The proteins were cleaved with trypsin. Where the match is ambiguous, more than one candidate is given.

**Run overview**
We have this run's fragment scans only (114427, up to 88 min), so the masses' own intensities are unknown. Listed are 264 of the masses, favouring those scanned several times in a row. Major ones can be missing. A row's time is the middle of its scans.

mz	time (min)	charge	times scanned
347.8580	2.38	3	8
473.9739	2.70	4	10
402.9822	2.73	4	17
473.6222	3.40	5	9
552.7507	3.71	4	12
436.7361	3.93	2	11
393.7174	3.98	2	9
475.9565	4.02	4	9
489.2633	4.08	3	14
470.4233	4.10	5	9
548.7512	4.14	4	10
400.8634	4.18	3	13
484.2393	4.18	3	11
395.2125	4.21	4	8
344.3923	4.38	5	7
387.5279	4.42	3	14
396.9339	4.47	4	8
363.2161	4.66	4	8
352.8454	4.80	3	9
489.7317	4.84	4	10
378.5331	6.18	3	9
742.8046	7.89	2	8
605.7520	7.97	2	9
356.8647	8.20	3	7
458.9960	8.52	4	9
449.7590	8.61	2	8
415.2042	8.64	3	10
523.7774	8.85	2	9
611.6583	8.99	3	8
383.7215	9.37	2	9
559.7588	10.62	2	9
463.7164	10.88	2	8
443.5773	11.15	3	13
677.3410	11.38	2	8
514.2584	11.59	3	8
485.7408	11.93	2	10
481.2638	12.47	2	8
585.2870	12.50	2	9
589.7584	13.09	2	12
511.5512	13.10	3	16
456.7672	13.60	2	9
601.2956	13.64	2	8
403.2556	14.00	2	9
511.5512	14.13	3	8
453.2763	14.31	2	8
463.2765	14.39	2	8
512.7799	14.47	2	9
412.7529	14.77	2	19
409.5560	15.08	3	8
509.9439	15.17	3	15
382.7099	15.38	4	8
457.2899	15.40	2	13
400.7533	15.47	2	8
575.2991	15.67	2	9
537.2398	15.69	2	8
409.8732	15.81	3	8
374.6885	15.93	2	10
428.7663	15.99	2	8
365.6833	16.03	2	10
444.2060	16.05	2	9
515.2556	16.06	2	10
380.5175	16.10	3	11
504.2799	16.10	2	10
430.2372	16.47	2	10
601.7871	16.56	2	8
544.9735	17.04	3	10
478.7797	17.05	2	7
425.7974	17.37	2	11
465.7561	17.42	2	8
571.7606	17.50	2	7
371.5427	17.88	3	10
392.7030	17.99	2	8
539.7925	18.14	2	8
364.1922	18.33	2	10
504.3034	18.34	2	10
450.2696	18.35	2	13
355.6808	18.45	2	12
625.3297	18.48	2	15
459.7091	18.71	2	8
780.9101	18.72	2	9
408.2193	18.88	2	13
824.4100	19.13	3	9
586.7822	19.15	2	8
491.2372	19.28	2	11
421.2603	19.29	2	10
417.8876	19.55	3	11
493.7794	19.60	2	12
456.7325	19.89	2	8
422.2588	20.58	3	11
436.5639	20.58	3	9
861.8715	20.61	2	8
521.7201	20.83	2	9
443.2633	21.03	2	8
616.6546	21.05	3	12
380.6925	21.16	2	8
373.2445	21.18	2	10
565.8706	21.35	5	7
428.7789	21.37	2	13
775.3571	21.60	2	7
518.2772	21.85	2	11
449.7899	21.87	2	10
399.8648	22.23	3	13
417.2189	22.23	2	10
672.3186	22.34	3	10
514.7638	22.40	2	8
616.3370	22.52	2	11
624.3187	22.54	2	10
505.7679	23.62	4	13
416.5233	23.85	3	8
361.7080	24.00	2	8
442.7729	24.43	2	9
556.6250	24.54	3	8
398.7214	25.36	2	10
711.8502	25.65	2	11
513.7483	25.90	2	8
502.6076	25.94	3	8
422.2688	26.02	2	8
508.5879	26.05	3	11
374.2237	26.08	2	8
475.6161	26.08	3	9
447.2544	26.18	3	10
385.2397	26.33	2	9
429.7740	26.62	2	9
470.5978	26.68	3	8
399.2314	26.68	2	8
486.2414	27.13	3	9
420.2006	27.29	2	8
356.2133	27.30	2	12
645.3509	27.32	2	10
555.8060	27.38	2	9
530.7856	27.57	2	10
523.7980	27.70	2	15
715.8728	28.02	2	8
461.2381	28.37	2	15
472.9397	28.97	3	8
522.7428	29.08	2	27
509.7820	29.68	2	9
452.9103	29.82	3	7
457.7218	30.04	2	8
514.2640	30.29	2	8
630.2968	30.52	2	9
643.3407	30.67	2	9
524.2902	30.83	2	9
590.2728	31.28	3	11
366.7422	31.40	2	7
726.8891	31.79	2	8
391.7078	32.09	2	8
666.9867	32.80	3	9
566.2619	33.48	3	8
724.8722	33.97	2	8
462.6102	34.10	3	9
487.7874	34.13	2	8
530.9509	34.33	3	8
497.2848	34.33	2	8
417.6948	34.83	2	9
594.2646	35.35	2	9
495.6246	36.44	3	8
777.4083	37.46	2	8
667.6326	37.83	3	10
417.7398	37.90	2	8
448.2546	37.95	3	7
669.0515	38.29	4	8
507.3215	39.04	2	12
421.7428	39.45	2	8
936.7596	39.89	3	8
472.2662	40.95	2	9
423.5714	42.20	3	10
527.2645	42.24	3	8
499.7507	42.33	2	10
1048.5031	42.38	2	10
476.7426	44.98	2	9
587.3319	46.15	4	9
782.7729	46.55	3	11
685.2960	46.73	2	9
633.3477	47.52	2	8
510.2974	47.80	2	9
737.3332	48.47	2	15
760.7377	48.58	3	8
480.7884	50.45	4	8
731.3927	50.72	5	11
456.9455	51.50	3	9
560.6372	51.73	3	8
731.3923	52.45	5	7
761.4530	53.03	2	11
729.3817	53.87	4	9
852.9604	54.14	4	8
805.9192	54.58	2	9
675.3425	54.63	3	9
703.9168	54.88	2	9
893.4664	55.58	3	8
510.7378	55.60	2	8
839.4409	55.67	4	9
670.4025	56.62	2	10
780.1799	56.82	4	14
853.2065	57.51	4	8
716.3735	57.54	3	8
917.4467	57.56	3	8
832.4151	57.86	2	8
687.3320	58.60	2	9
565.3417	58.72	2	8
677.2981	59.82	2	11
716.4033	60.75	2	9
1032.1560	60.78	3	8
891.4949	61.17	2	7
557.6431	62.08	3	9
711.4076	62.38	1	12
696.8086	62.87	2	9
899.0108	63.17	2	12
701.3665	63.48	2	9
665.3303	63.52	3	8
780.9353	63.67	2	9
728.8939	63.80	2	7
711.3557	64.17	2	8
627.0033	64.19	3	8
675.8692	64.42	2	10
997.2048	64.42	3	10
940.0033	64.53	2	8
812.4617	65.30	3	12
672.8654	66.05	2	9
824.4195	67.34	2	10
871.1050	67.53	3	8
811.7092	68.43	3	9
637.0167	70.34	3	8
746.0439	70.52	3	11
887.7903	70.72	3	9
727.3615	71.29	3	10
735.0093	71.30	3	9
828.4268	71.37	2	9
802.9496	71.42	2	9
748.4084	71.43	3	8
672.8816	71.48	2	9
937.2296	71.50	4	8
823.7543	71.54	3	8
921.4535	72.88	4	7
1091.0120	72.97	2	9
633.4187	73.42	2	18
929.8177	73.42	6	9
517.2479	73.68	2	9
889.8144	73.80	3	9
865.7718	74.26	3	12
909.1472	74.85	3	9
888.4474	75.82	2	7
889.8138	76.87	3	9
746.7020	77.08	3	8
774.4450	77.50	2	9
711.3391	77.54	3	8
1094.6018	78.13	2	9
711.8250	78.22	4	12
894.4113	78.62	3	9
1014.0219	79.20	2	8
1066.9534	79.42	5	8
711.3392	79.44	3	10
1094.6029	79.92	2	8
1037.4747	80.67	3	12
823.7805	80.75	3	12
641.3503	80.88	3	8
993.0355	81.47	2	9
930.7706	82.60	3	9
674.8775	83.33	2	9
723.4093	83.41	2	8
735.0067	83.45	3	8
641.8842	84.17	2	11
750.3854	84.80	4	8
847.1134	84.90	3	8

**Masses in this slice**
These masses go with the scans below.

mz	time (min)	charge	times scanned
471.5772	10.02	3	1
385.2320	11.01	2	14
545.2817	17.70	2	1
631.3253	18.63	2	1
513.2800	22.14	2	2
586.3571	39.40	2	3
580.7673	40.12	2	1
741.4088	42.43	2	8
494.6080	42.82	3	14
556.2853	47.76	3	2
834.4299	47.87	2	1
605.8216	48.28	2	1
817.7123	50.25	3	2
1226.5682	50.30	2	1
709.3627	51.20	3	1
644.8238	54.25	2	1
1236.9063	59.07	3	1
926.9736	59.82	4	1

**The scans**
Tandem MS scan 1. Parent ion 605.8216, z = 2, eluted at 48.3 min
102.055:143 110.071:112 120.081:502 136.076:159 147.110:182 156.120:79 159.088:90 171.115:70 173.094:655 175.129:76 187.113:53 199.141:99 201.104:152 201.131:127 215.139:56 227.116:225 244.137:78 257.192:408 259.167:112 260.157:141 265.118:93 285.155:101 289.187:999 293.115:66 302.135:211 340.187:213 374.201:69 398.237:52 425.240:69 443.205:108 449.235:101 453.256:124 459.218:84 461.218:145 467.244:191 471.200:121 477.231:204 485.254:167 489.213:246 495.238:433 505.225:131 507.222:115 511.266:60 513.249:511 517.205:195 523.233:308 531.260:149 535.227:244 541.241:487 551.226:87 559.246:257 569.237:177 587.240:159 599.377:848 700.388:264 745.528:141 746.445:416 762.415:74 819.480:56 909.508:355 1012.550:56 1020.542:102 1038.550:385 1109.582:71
Possible sequences: none found

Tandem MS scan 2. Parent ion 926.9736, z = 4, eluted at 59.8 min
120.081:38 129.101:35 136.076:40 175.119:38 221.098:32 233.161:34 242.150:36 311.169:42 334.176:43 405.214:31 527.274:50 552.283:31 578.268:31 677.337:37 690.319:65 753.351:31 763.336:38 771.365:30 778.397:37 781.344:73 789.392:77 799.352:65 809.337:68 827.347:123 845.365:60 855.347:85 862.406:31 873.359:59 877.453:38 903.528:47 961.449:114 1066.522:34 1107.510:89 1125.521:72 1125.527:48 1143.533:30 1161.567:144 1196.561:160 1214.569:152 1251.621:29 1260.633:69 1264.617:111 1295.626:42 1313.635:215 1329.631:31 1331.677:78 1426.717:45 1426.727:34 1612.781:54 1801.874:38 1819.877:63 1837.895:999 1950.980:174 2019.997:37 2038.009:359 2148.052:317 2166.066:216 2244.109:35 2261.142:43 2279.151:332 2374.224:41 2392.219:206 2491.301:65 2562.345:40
Possible sequences:
* YGLAFSSGSATTAVILQSLPQGSHAVSIGDVYGGTHR (prob. 0.99)
Explained peaks: Imm-F 120.081 | Imm-Y 136.076 | y1 175.119 | int. LQ 242.150 | b3 334.176 | b4 405.214 | y5 527.274 | b5 552.283 | int. PQGSHA 578.268 | y7 789.392 | y17-17^2 862.406 | y9 961.449 | b12-18 1125.521 | b12 1143.533 | y11 1161.567 | b13-18 1196.561 | b13 1214.569 | y12 1260.633 | b14-18 1295.626 | b14 1313.635 | y13 1331.677 | b15 1426.717 | y16 1612.781 | y18-18 1819.877 | y18 1837.895 | y19 1950.980 | y20-18 2019.997 | y20 2038.009 | y21-18 2148.052 | y21 2166.066 | y22-18 2261.142 | y22 2279.151 | b24 2374.224 | y23 2392.219 | y24 2491.301 | y25 2562.345

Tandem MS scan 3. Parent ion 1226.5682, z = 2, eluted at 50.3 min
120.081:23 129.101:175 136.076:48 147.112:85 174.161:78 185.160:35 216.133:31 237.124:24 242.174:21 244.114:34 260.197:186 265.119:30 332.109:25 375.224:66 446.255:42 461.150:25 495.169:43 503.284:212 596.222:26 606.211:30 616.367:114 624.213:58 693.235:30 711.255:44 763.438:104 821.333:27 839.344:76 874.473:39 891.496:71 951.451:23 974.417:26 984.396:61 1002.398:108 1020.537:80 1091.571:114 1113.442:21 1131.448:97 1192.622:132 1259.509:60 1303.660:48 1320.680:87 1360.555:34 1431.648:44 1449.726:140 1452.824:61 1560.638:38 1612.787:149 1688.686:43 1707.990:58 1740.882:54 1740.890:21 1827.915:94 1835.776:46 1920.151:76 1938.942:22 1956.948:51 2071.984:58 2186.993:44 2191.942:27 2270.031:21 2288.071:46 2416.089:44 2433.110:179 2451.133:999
Possible sequences:
* YTDDESKYEQTAEQFLGADIK at M+1 (prob. 0.99)
Explained peaks: Imm-F 120.081 | y1-18 129.101 | Imm-Y 136.076 | y1 147.112 | int. SK 216.133 | a2 237.124 | y2 260.197 | b2 265.119 | int. TDD 332.109 | y3 375.224 | int. TDDE 461.150 | b4 495.169 | y5 503.284 | a5 596.222 | b5-18 606.211 | y6 616.367 | b5 624.213 | b6-18 693.235 | b6 711.255 | y7 763.438 | b7-18 821.333 | b7 839.344 | y8-17 874.473 | y8 891.496 | a8 974.417 | b8-18 984.396 | b8 1002.398 | y9 1020.537 | y10 1091.571 | b9-18 1113.442 | b9 1131.448 | y11 1192.622 | b10 1259.509 | y12-17 1303.660 | y12 1320.680 | b11 1360.555 | y13 1449.726 | b13 1560.638 | y14 1612.787 | b14 1688.686 | y15 1740.882 | y16 1827.915 | b15 1835.776 | y17-18 1938.942 | y17 1956.948 | y18 2071.984 | y19 2186.993 | b19 2191.942 | y20-18 2270.031 | y20 2288.071 | precursor 2451.133

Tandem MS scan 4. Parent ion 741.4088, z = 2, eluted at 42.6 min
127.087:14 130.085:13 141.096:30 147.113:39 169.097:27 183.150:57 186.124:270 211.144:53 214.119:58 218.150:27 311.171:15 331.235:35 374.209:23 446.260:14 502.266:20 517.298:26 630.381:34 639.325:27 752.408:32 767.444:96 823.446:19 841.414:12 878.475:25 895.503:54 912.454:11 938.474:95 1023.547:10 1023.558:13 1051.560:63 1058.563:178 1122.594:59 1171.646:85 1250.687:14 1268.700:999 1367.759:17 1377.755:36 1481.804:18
Possible sequences:
* NVPLYQHLADLAK (prob. 0.99)
Explained peaks: y1-17 130.085 | y1 147.113 | int. PL-28 183.150 | a2 186.124 | int. PL 211.144 | b2 214.119 | y2 218.150 | b3 311.171 | y3 331.235 | int. PLY 374.209 | y4 446.260 | int. PLYQ 502.266 | y5 517.298 | y6 630.381 | int. PLYQH 639.325 | int. PLYQHL 752.408 | y7 767.444 | y8-17 878.475 | y8 895.503 | y9 1058.563 | y10 1171.646 | y11-18 1250.687 | y11 1268.700 | y12 1367.759 | precursor 1481.804

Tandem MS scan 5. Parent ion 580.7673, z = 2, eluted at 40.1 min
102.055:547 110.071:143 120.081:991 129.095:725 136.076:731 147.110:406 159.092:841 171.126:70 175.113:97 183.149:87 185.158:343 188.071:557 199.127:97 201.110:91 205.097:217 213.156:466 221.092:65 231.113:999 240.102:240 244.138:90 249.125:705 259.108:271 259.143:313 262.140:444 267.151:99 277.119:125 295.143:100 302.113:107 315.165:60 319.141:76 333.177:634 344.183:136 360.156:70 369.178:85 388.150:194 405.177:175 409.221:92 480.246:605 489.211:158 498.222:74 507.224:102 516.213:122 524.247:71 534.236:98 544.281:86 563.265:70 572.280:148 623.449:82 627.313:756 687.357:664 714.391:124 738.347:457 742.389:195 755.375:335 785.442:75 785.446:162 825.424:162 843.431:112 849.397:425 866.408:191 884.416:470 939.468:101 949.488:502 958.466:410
Possible sequences:
* EFEQFFADK (prob. 0.99)
Explained peaks: a1 102.055 | Imm-F 120.081 | a2 249.125 | b2-18 259.108 | y2 262.140 | b2 277.119 | y3-18 315.165 | y3 333.177 | b3-18 388.150 | int. FEQ 405.177 | y4 480.246 | b4-18 516.213 | y5 627.313 | y6-17 738.347 | y6 755.375 | y7-18 866.408 | y7 884.416

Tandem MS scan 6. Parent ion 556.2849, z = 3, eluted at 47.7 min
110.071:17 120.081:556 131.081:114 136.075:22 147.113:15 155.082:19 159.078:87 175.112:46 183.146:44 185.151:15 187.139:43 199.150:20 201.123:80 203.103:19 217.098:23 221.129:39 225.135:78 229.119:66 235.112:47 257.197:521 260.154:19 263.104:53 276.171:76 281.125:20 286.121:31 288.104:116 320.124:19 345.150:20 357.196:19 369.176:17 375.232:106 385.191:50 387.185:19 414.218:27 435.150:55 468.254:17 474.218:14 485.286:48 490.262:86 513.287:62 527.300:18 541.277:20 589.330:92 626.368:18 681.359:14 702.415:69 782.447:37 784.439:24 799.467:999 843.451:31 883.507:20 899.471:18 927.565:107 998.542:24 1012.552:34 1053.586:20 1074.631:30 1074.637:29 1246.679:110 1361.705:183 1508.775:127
Possible sequences:
* GTFDGDFKPLVDSIR (prob. 0.99)
Explained peaks: Imm-F 120.081 | a2 131.081 | b2 159.078 | int. SI 201.123 | int. FD 263.104 | int. FK 276.171 | int. FDG 320.124 | y3 375.232 | int. FDGD 435.150 | b9-18^2 474.218 | y4 490.262 | y5 589.330 | y12^2 681.359 | y6 702.415 | y7-17 782.447 | y7 799.467 | y8 927.565 | y9 1074.631 | y11 1246.679 | y12 1361.705 | y13 1508.775

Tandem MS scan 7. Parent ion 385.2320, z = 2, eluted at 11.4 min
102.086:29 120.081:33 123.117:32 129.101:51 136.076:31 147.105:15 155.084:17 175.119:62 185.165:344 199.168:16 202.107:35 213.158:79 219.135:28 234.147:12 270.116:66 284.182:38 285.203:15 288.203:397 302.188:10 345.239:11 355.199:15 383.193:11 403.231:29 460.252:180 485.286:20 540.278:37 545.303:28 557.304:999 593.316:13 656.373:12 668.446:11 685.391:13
Possible sequences:
* IVPGDLR (prob. 0.95)
Explained peaks: y1 175.119 | a2 185.165 | b2 213.158 | y2 288.203 | int. PGDL 383.193 | y3 403.231 | y4 460.252 | y5-17 540.278 | y5 557.304 | y6 656.373

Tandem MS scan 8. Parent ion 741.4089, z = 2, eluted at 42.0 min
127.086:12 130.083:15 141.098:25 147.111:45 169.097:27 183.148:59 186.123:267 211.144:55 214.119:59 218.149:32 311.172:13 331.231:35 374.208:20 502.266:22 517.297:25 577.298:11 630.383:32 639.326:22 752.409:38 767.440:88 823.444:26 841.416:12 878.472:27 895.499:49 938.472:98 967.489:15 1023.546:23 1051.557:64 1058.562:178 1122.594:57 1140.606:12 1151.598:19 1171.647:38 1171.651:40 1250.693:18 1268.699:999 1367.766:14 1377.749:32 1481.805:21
The same precursor as scan 4. Shared peaks include that scan's y5, y6, y7, y8, y9, y10, y11 and y12.
Possible sequences:
* NVPLYQHLADLAK (prob. 0.99)
Explained peaks: y1 147.111 | int. PL-28 183.148 | a2 186.123 | int. PL 211.144 | b2 214.119 | y2 218.149 | b3 311.172 | y3 331.231 | int. PLY 374.208 | int. PLYQ 502.266 | y5 517.297 | y6 630.383 | int. PLYQH 639.326 | int. PLYQHL 752.409 | y7 767.440 | y8-17 878.472 | y8 895.499 | y9 1058.562 | y10 1171.647 | y11-18 1250.693 | y11 1268.699 | y12 1367.766 | precursor 1481.805

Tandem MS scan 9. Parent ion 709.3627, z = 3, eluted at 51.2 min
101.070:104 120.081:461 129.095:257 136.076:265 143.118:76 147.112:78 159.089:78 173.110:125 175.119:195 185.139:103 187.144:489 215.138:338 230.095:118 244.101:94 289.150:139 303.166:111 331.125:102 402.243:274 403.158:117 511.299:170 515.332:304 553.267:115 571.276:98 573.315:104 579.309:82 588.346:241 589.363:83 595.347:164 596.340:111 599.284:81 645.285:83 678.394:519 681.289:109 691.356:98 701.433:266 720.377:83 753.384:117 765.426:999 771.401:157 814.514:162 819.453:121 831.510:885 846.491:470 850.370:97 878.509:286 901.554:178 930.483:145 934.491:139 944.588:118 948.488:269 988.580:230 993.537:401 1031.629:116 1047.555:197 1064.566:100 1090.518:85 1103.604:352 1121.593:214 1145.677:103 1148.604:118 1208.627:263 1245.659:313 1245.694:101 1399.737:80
Possible sequences:
* TIAQATQGFSGADLSYIVQR (prob. 0.90)
Explained peaks: Imm-Q 101.070 | Imm-F 120.081 | Imm-Y 136.076 | y1 175.119 | a2 187.144 | b2 215.138 | int. SGAD 331.125 | y3 402.243 | y4 515.332 | y5 678.394 | b8-18 753.384 | y6 765.426 | b8 771.401 | y7 878.509 | y8 993.537 | y9-17 1047.555 | y9 1064.566 | y10 1121.593 | y11 1208.627

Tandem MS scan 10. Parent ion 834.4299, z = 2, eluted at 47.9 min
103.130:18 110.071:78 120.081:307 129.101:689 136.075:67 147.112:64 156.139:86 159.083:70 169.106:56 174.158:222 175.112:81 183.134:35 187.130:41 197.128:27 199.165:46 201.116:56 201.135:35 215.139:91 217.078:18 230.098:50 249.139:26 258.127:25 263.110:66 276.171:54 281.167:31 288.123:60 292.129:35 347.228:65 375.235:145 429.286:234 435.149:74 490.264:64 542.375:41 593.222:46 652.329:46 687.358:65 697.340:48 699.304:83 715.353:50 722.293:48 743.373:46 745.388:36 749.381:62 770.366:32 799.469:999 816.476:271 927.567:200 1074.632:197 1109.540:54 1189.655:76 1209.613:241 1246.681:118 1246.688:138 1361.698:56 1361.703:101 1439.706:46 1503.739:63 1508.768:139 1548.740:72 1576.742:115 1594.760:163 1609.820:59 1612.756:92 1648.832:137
Possible sequences:
* GTFDGDFKPLVDSIR at M+1 (prob. 0.99)
Explained peaks: Imm-F 120.081 | y3 375.235 | int. FDGD 435.149 | y4 490.264 | b6 593.222 | y7 799.469 | y8 927.567 | y9 1074.632 | y10 1189.655 | y11 1246.681 | y12 1361.703 | y13 1508.768 | y14 1609.820

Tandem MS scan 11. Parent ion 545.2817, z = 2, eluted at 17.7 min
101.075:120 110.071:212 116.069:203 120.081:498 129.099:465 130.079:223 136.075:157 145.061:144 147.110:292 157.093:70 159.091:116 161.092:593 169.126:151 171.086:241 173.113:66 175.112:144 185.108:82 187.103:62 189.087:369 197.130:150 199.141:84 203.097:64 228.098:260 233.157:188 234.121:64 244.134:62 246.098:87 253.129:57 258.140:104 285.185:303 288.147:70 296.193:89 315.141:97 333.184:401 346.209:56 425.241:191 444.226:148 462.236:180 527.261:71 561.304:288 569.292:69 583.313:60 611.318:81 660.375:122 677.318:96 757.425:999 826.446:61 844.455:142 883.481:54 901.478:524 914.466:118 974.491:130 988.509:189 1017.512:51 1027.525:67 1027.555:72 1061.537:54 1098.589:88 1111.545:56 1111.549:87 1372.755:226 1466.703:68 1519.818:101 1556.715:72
Possible sequences:
* TSGSPVVEWK (prob. 0.99)
Explained peaks: int. SG 145.061 | y1 147.110 | Imm-W 159.091 | a2 161.092 | b2 189.087 | int. PV 197.130 | b3-18 228.098 | int. PVVE 425.241 | y3-18 444.226 | y3 462.236 | y4 561.304 | int. PVVEW 611.318 | y5 660.375 | y6 757.425 | y7-18 826.446 | y7 844.455 | y8 901.478 | y9 988.509
Another precursor seems to contribute: IFSGNRPTTSILAQK, charge 3, m/z 544.97; its peaks: y3 346.209 | b10 1061.537 | y13 1372.755 | y14 1519.818

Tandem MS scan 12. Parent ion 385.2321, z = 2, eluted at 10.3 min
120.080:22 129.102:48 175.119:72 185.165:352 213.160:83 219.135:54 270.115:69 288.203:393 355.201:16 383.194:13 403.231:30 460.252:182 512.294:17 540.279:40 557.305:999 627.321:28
Same precursor as scan 7. The peaks in common include that scan's b2, y1, y2, y3, y4 and y5.
Possible sequences:
* IVPGDLR (prob. 0.90)
Explained peaks: y1 175.119 | a2 185.165 | b2 213.160 | y2 288.203 | int. PGDL 383.194 | y3 403.231 | y4 460.252 | y5-17 540.279 | y5 557.305

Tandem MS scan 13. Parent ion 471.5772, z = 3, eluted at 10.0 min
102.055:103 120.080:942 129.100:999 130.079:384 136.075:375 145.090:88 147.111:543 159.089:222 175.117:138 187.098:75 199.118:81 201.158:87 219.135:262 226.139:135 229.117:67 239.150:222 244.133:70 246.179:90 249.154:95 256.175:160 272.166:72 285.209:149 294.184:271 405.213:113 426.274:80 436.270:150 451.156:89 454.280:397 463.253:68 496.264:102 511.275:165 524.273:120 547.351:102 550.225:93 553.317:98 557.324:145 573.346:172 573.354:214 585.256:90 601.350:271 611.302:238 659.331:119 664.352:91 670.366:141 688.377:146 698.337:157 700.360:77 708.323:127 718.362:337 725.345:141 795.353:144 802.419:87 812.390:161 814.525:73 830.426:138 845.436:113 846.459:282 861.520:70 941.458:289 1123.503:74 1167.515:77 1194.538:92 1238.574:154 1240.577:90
Possible sequences:
* VRPTFSNSTEFK (prob. 0.99)
Explained peaks: Imm-E 102.055 | b2-17^2 120.080 | y1-18 129.100 | y1 147.111 | b2-17 239.150 | b2 256.175 | y2 294.184 | y3-18 405.213 | b4-18 436.270 | b4 454.280 | y4 524.273 | a5 573.354 | b5 601.350 | y5 611.302 | b6-18 670.366 | b6 688.377 | y6-17 708.323 | y6 725.345 | y7-17 795.353 | b7 802.419 | y7 812.390

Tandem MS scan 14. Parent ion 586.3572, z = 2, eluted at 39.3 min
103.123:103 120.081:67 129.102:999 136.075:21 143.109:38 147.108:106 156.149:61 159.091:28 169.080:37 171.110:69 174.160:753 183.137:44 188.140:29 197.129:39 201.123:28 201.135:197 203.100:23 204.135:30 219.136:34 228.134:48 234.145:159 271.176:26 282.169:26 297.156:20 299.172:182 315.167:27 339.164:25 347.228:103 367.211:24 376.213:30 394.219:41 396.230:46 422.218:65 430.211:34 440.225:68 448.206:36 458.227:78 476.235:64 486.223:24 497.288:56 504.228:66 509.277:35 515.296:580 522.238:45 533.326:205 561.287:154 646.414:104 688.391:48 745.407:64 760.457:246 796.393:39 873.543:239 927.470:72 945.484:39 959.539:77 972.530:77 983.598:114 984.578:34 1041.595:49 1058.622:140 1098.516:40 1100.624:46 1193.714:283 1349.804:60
Possible sequences:
* LGQLNISVISK (prob. 0.99)
Explained peaks: y1-18 129.102 | b2 171.110 | y2 234.145 | a3 271.176 | int. NIS-18 297.156 | b3 299.172 | int. NIS 315.167 | y3 347.228 | b5-17 509.277 | y5 533.326 | y6 646.414 | y7 760.457 | y8 873.543 | y9-18 983.598 | y9-17 984.578 | y10-17 1041.595 | y10 1058.622

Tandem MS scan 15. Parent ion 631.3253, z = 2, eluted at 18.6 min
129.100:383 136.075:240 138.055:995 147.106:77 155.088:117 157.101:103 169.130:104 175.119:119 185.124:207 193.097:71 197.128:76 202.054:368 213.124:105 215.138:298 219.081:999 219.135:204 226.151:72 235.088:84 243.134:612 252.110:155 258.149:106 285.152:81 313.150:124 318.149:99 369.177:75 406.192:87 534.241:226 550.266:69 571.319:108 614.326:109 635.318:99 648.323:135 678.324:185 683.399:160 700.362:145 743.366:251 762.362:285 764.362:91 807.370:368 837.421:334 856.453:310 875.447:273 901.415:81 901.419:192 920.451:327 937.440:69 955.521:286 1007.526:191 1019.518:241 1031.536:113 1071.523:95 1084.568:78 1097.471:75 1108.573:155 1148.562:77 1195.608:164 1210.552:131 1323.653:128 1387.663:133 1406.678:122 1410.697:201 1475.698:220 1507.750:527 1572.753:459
Possible sequences:
* IEVLEQEM[Oxidation]VR (prob. 0.99)
Explained peaks: y1 175.119 | a2 215.138 | b2 243.134 | y4 550.266 | y5-64 614.326 | y5 678.324 | y6-64 743.366 | y6 807.370 | y7-64 856.453 | y7 920.451 | y8-64 955.521 | y8 1019.518 | y9-64 1084.568 | y9 1148.562
Another precursor seems to contribute: AM[Oxidation]VPSGASTGIHEALEM[Oxidation]R, charge 3, m/z 630.30; its peaks: b2 219.081 | b3 318.149 | y5 635.318 | y6 764.362 | y7 901.419 | y9 1071.523 | y13 1387.663

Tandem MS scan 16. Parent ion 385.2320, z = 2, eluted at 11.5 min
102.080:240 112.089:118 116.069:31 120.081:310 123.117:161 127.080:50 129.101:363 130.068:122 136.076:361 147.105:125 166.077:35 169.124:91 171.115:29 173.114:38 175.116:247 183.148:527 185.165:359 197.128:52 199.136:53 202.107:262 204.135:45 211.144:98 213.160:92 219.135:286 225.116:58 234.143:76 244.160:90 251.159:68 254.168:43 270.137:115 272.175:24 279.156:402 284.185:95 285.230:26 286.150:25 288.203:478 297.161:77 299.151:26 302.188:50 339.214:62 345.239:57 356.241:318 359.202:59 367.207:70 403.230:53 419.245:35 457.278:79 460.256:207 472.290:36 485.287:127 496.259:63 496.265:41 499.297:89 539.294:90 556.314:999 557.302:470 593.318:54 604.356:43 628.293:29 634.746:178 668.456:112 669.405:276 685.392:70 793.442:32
The same precursor as scan 7 and at about the same time. The peaks in common include that scan's b2, y1, y2, y3, y4 and y5.
Possible sequences:
* IVPGDLR (prob. 0.75)
Explained peaks: y1 175.116 | a2 185.165 | b2 213.160 | y5^2 279.156 | y2 288.203 | y3 403.230 | y4 460.256 | y5-18 539.294 | y5 557.302

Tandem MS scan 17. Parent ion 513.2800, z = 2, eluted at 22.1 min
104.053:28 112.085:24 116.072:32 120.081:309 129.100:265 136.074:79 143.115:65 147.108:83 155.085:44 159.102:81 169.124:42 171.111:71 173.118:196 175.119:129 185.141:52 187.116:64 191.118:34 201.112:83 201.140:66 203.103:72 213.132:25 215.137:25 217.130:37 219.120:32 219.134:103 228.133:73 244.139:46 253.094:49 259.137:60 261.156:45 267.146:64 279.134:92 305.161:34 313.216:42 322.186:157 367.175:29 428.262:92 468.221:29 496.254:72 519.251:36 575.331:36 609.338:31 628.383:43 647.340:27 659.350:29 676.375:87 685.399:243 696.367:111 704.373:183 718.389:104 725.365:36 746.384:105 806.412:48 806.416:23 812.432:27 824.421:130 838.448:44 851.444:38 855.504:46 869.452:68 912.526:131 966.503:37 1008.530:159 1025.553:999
Possible sequences:
* RGTFLEFR (prob. 0.90)
* RGTFIEFR (prob. 0.10)
Explained peaks under the best match: Imm-F 120.081 | y1 175.119 | y2-17 305.161 | y2 322.186 | b5 575.331 | a6 676.375 | b6 704.373 | y6 812.432 | b7 851.444 | y7 869.452 | precursor 1025.553

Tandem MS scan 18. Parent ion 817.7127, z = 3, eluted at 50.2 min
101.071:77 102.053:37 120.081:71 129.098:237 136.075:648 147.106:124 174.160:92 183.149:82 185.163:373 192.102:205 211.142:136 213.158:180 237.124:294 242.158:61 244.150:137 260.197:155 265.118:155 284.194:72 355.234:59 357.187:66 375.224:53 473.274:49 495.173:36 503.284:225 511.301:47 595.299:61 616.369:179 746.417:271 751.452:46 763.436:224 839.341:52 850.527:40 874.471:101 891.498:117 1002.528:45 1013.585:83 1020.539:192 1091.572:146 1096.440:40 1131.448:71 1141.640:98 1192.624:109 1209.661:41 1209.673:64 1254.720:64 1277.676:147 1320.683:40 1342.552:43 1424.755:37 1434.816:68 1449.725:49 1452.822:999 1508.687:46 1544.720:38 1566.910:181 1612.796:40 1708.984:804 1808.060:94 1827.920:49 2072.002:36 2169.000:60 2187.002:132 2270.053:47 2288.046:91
Possible sequences:
* YTDDESKYEQTAEQFLGADIK (prob. 0.99)
Explained peaks: Imm-Q 101.071 | Imm-F 120.081 | Imm-Y 136.075 | a2 237.124 | y2 260.197 | b2 265.118 | y3 375.224 | b4 495.173 | y5 503.284 | y6 616.369 | y7-17 746.417 | y7 763.436 | b7 839.341 | y8-17 874.471 | y8 891.498 | y9-18 1002.528 | y9 1020.539 | y10 1091.572 | b9 1131.448 | y11 1192.624 | y12 1320.683 | b11-18 1342.552 | y13 1449.725 | y14 1612.796 | y16 1827.920 | y18 2072.002 | y19-18 2169.000 | y19 2187.002 | y20-18 2270.053 | y20 2288.046

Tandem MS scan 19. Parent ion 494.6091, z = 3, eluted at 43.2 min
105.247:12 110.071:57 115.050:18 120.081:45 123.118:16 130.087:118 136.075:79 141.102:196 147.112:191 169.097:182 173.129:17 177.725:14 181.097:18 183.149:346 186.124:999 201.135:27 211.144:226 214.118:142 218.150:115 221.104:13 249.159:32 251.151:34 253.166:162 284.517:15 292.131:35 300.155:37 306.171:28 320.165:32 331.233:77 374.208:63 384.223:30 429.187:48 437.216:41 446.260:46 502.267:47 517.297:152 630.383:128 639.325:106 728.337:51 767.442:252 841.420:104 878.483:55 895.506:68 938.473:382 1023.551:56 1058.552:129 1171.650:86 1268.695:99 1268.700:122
The same neutral mass as scan 8, in a different charge state. Recurring here: scan 8's y3, y5, y6, y7, y8, y9, y10 and y11.
Possible sequences:
* NVPLYQHLADLAK (prob. 0.99)
Explained peaks: Imm-H 110.071 | y1-17 130.087 | Imm-Y 136.075 | y1 147.112 | int. PL-28 183.149 | a2 186.124 | int. PL 211.144 | b2 214.118 | y2 218.150 | int. HL 251.151 | int. YQ 292.131 | int. LAD 300.155 | y3 331.233 | int. PLY 374.208 | y7^2 384.223 | int. YQH 429.187 | int. HLAD 437.216 | y4 446.260 | int. PLYQ 502.267 | y5 517.297 | y6 630.383 | int. PLYQH 639.325 | y7 767.442 | y8-17 878.483 | y8 895.506 | y9 1058.552 | y10 1171.650 | y11 1268.700

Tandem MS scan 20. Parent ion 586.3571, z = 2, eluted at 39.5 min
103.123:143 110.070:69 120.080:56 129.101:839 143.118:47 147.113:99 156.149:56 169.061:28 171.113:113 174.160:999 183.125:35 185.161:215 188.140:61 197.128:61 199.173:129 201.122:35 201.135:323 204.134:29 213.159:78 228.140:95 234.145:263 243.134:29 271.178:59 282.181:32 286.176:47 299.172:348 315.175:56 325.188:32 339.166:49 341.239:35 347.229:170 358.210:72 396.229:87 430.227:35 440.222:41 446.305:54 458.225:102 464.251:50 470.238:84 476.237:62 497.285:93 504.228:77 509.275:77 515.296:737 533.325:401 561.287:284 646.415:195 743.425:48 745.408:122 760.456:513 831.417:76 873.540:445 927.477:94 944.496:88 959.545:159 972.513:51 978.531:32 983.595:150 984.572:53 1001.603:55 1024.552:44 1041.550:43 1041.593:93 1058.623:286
Same precursor as scan 14 and at about the same time. The peaks in common include that scan's b3, y2, y3, y5, y6, y7, y8 and y10.
Possible sequences:
* LGQLNISVISK (prob. 0.99)
Explained peaks: y1-18 129.101 | a2 143.118 | y1 147.113 | b2 171.113 | y2 234.145 | a3 271.178 | b3 299.172 | y3 347.229 | b5-17 509.275 | y5 533.325 | y6 646.415 | y7-17 743.425 | y7 760.456 | y8 873.540 | y9-18 983.595 | y9-17 984.572 | y9 1001.603 | y10-17 1041.593 | y10 1058.623

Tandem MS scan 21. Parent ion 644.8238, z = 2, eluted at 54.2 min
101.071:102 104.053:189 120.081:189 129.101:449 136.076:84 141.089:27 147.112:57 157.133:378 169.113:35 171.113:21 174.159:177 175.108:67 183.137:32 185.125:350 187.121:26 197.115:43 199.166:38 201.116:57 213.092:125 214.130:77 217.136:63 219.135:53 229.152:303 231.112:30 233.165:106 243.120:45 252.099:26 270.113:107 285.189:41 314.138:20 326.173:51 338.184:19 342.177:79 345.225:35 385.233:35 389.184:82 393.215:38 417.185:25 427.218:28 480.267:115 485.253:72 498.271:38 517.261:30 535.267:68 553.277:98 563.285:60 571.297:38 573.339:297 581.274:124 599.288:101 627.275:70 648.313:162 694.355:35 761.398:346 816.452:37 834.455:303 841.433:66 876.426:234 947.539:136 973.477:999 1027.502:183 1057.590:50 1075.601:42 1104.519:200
Possible sequences:
* AIMPDLYFYR (prob. 0.99)
Explained peaks: Imm-M 104.053 | Imm-F 120.081 | Imm-Y 136.076 | a2 157.133 | int. PDL 326.173 | y2 338.184 | y3 485.253 | y4 648.313 | y5 761.398 | y6 876.426 | y7 973.477 | y8 1104.519

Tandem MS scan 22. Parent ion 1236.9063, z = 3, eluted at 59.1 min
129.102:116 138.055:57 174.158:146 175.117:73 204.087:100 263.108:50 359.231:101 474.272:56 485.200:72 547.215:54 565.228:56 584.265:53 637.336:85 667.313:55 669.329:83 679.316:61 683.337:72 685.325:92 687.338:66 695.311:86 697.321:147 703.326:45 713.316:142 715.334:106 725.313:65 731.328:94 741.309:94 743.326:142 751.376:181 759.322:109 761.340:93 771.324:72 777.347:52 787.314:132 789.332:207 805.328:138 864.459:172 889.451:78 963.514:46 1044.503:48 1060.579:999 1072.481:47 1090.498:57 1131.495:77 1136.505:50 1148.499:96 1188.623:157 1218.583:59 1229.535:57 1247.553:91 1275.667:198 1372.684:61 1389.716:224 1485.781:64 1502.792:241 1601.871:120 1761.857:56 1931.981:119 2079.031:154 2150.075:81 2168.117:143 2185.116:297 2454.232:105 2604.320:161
Possible sequences: no reliable match

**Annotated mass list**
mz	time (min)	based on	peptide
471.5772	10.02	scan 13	VRPTFSNSTEFK
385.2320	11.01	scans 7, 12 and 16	IVPGDLR
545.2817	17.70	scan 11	TSGSPVVEWK
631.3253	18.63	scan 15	IEVLEQEM[Oxidation]VR
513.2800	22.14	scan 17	RGTFLEFR
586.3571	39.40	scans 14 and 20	LGQLNISVISK
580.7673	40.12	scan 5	EFEQFFADK
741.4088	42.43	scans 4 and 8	NVPLYQHLADLAK
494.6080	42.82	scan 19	NVPLYQHLADLAK
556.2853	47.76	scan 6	GTFDGDFKPLVDSIR
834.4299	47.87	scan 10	GTFDGDFKPLVDSIR at M+1
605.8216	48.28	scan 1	unknown
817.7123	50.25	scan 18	YTDDESKYEQTAEQFLGADIK
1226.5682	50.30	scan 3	YTDDESKYEQTAEQFLGADIK at M+1
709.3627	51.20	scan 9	TIAQATQGFSGADLSYIVQR
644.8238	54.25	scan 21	AIMPDLYFYR
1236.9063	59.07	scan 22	unknown
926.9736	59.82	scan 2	YGLAFSSGSATTAVILQSLPQGSHAVSIGDVYGGTHR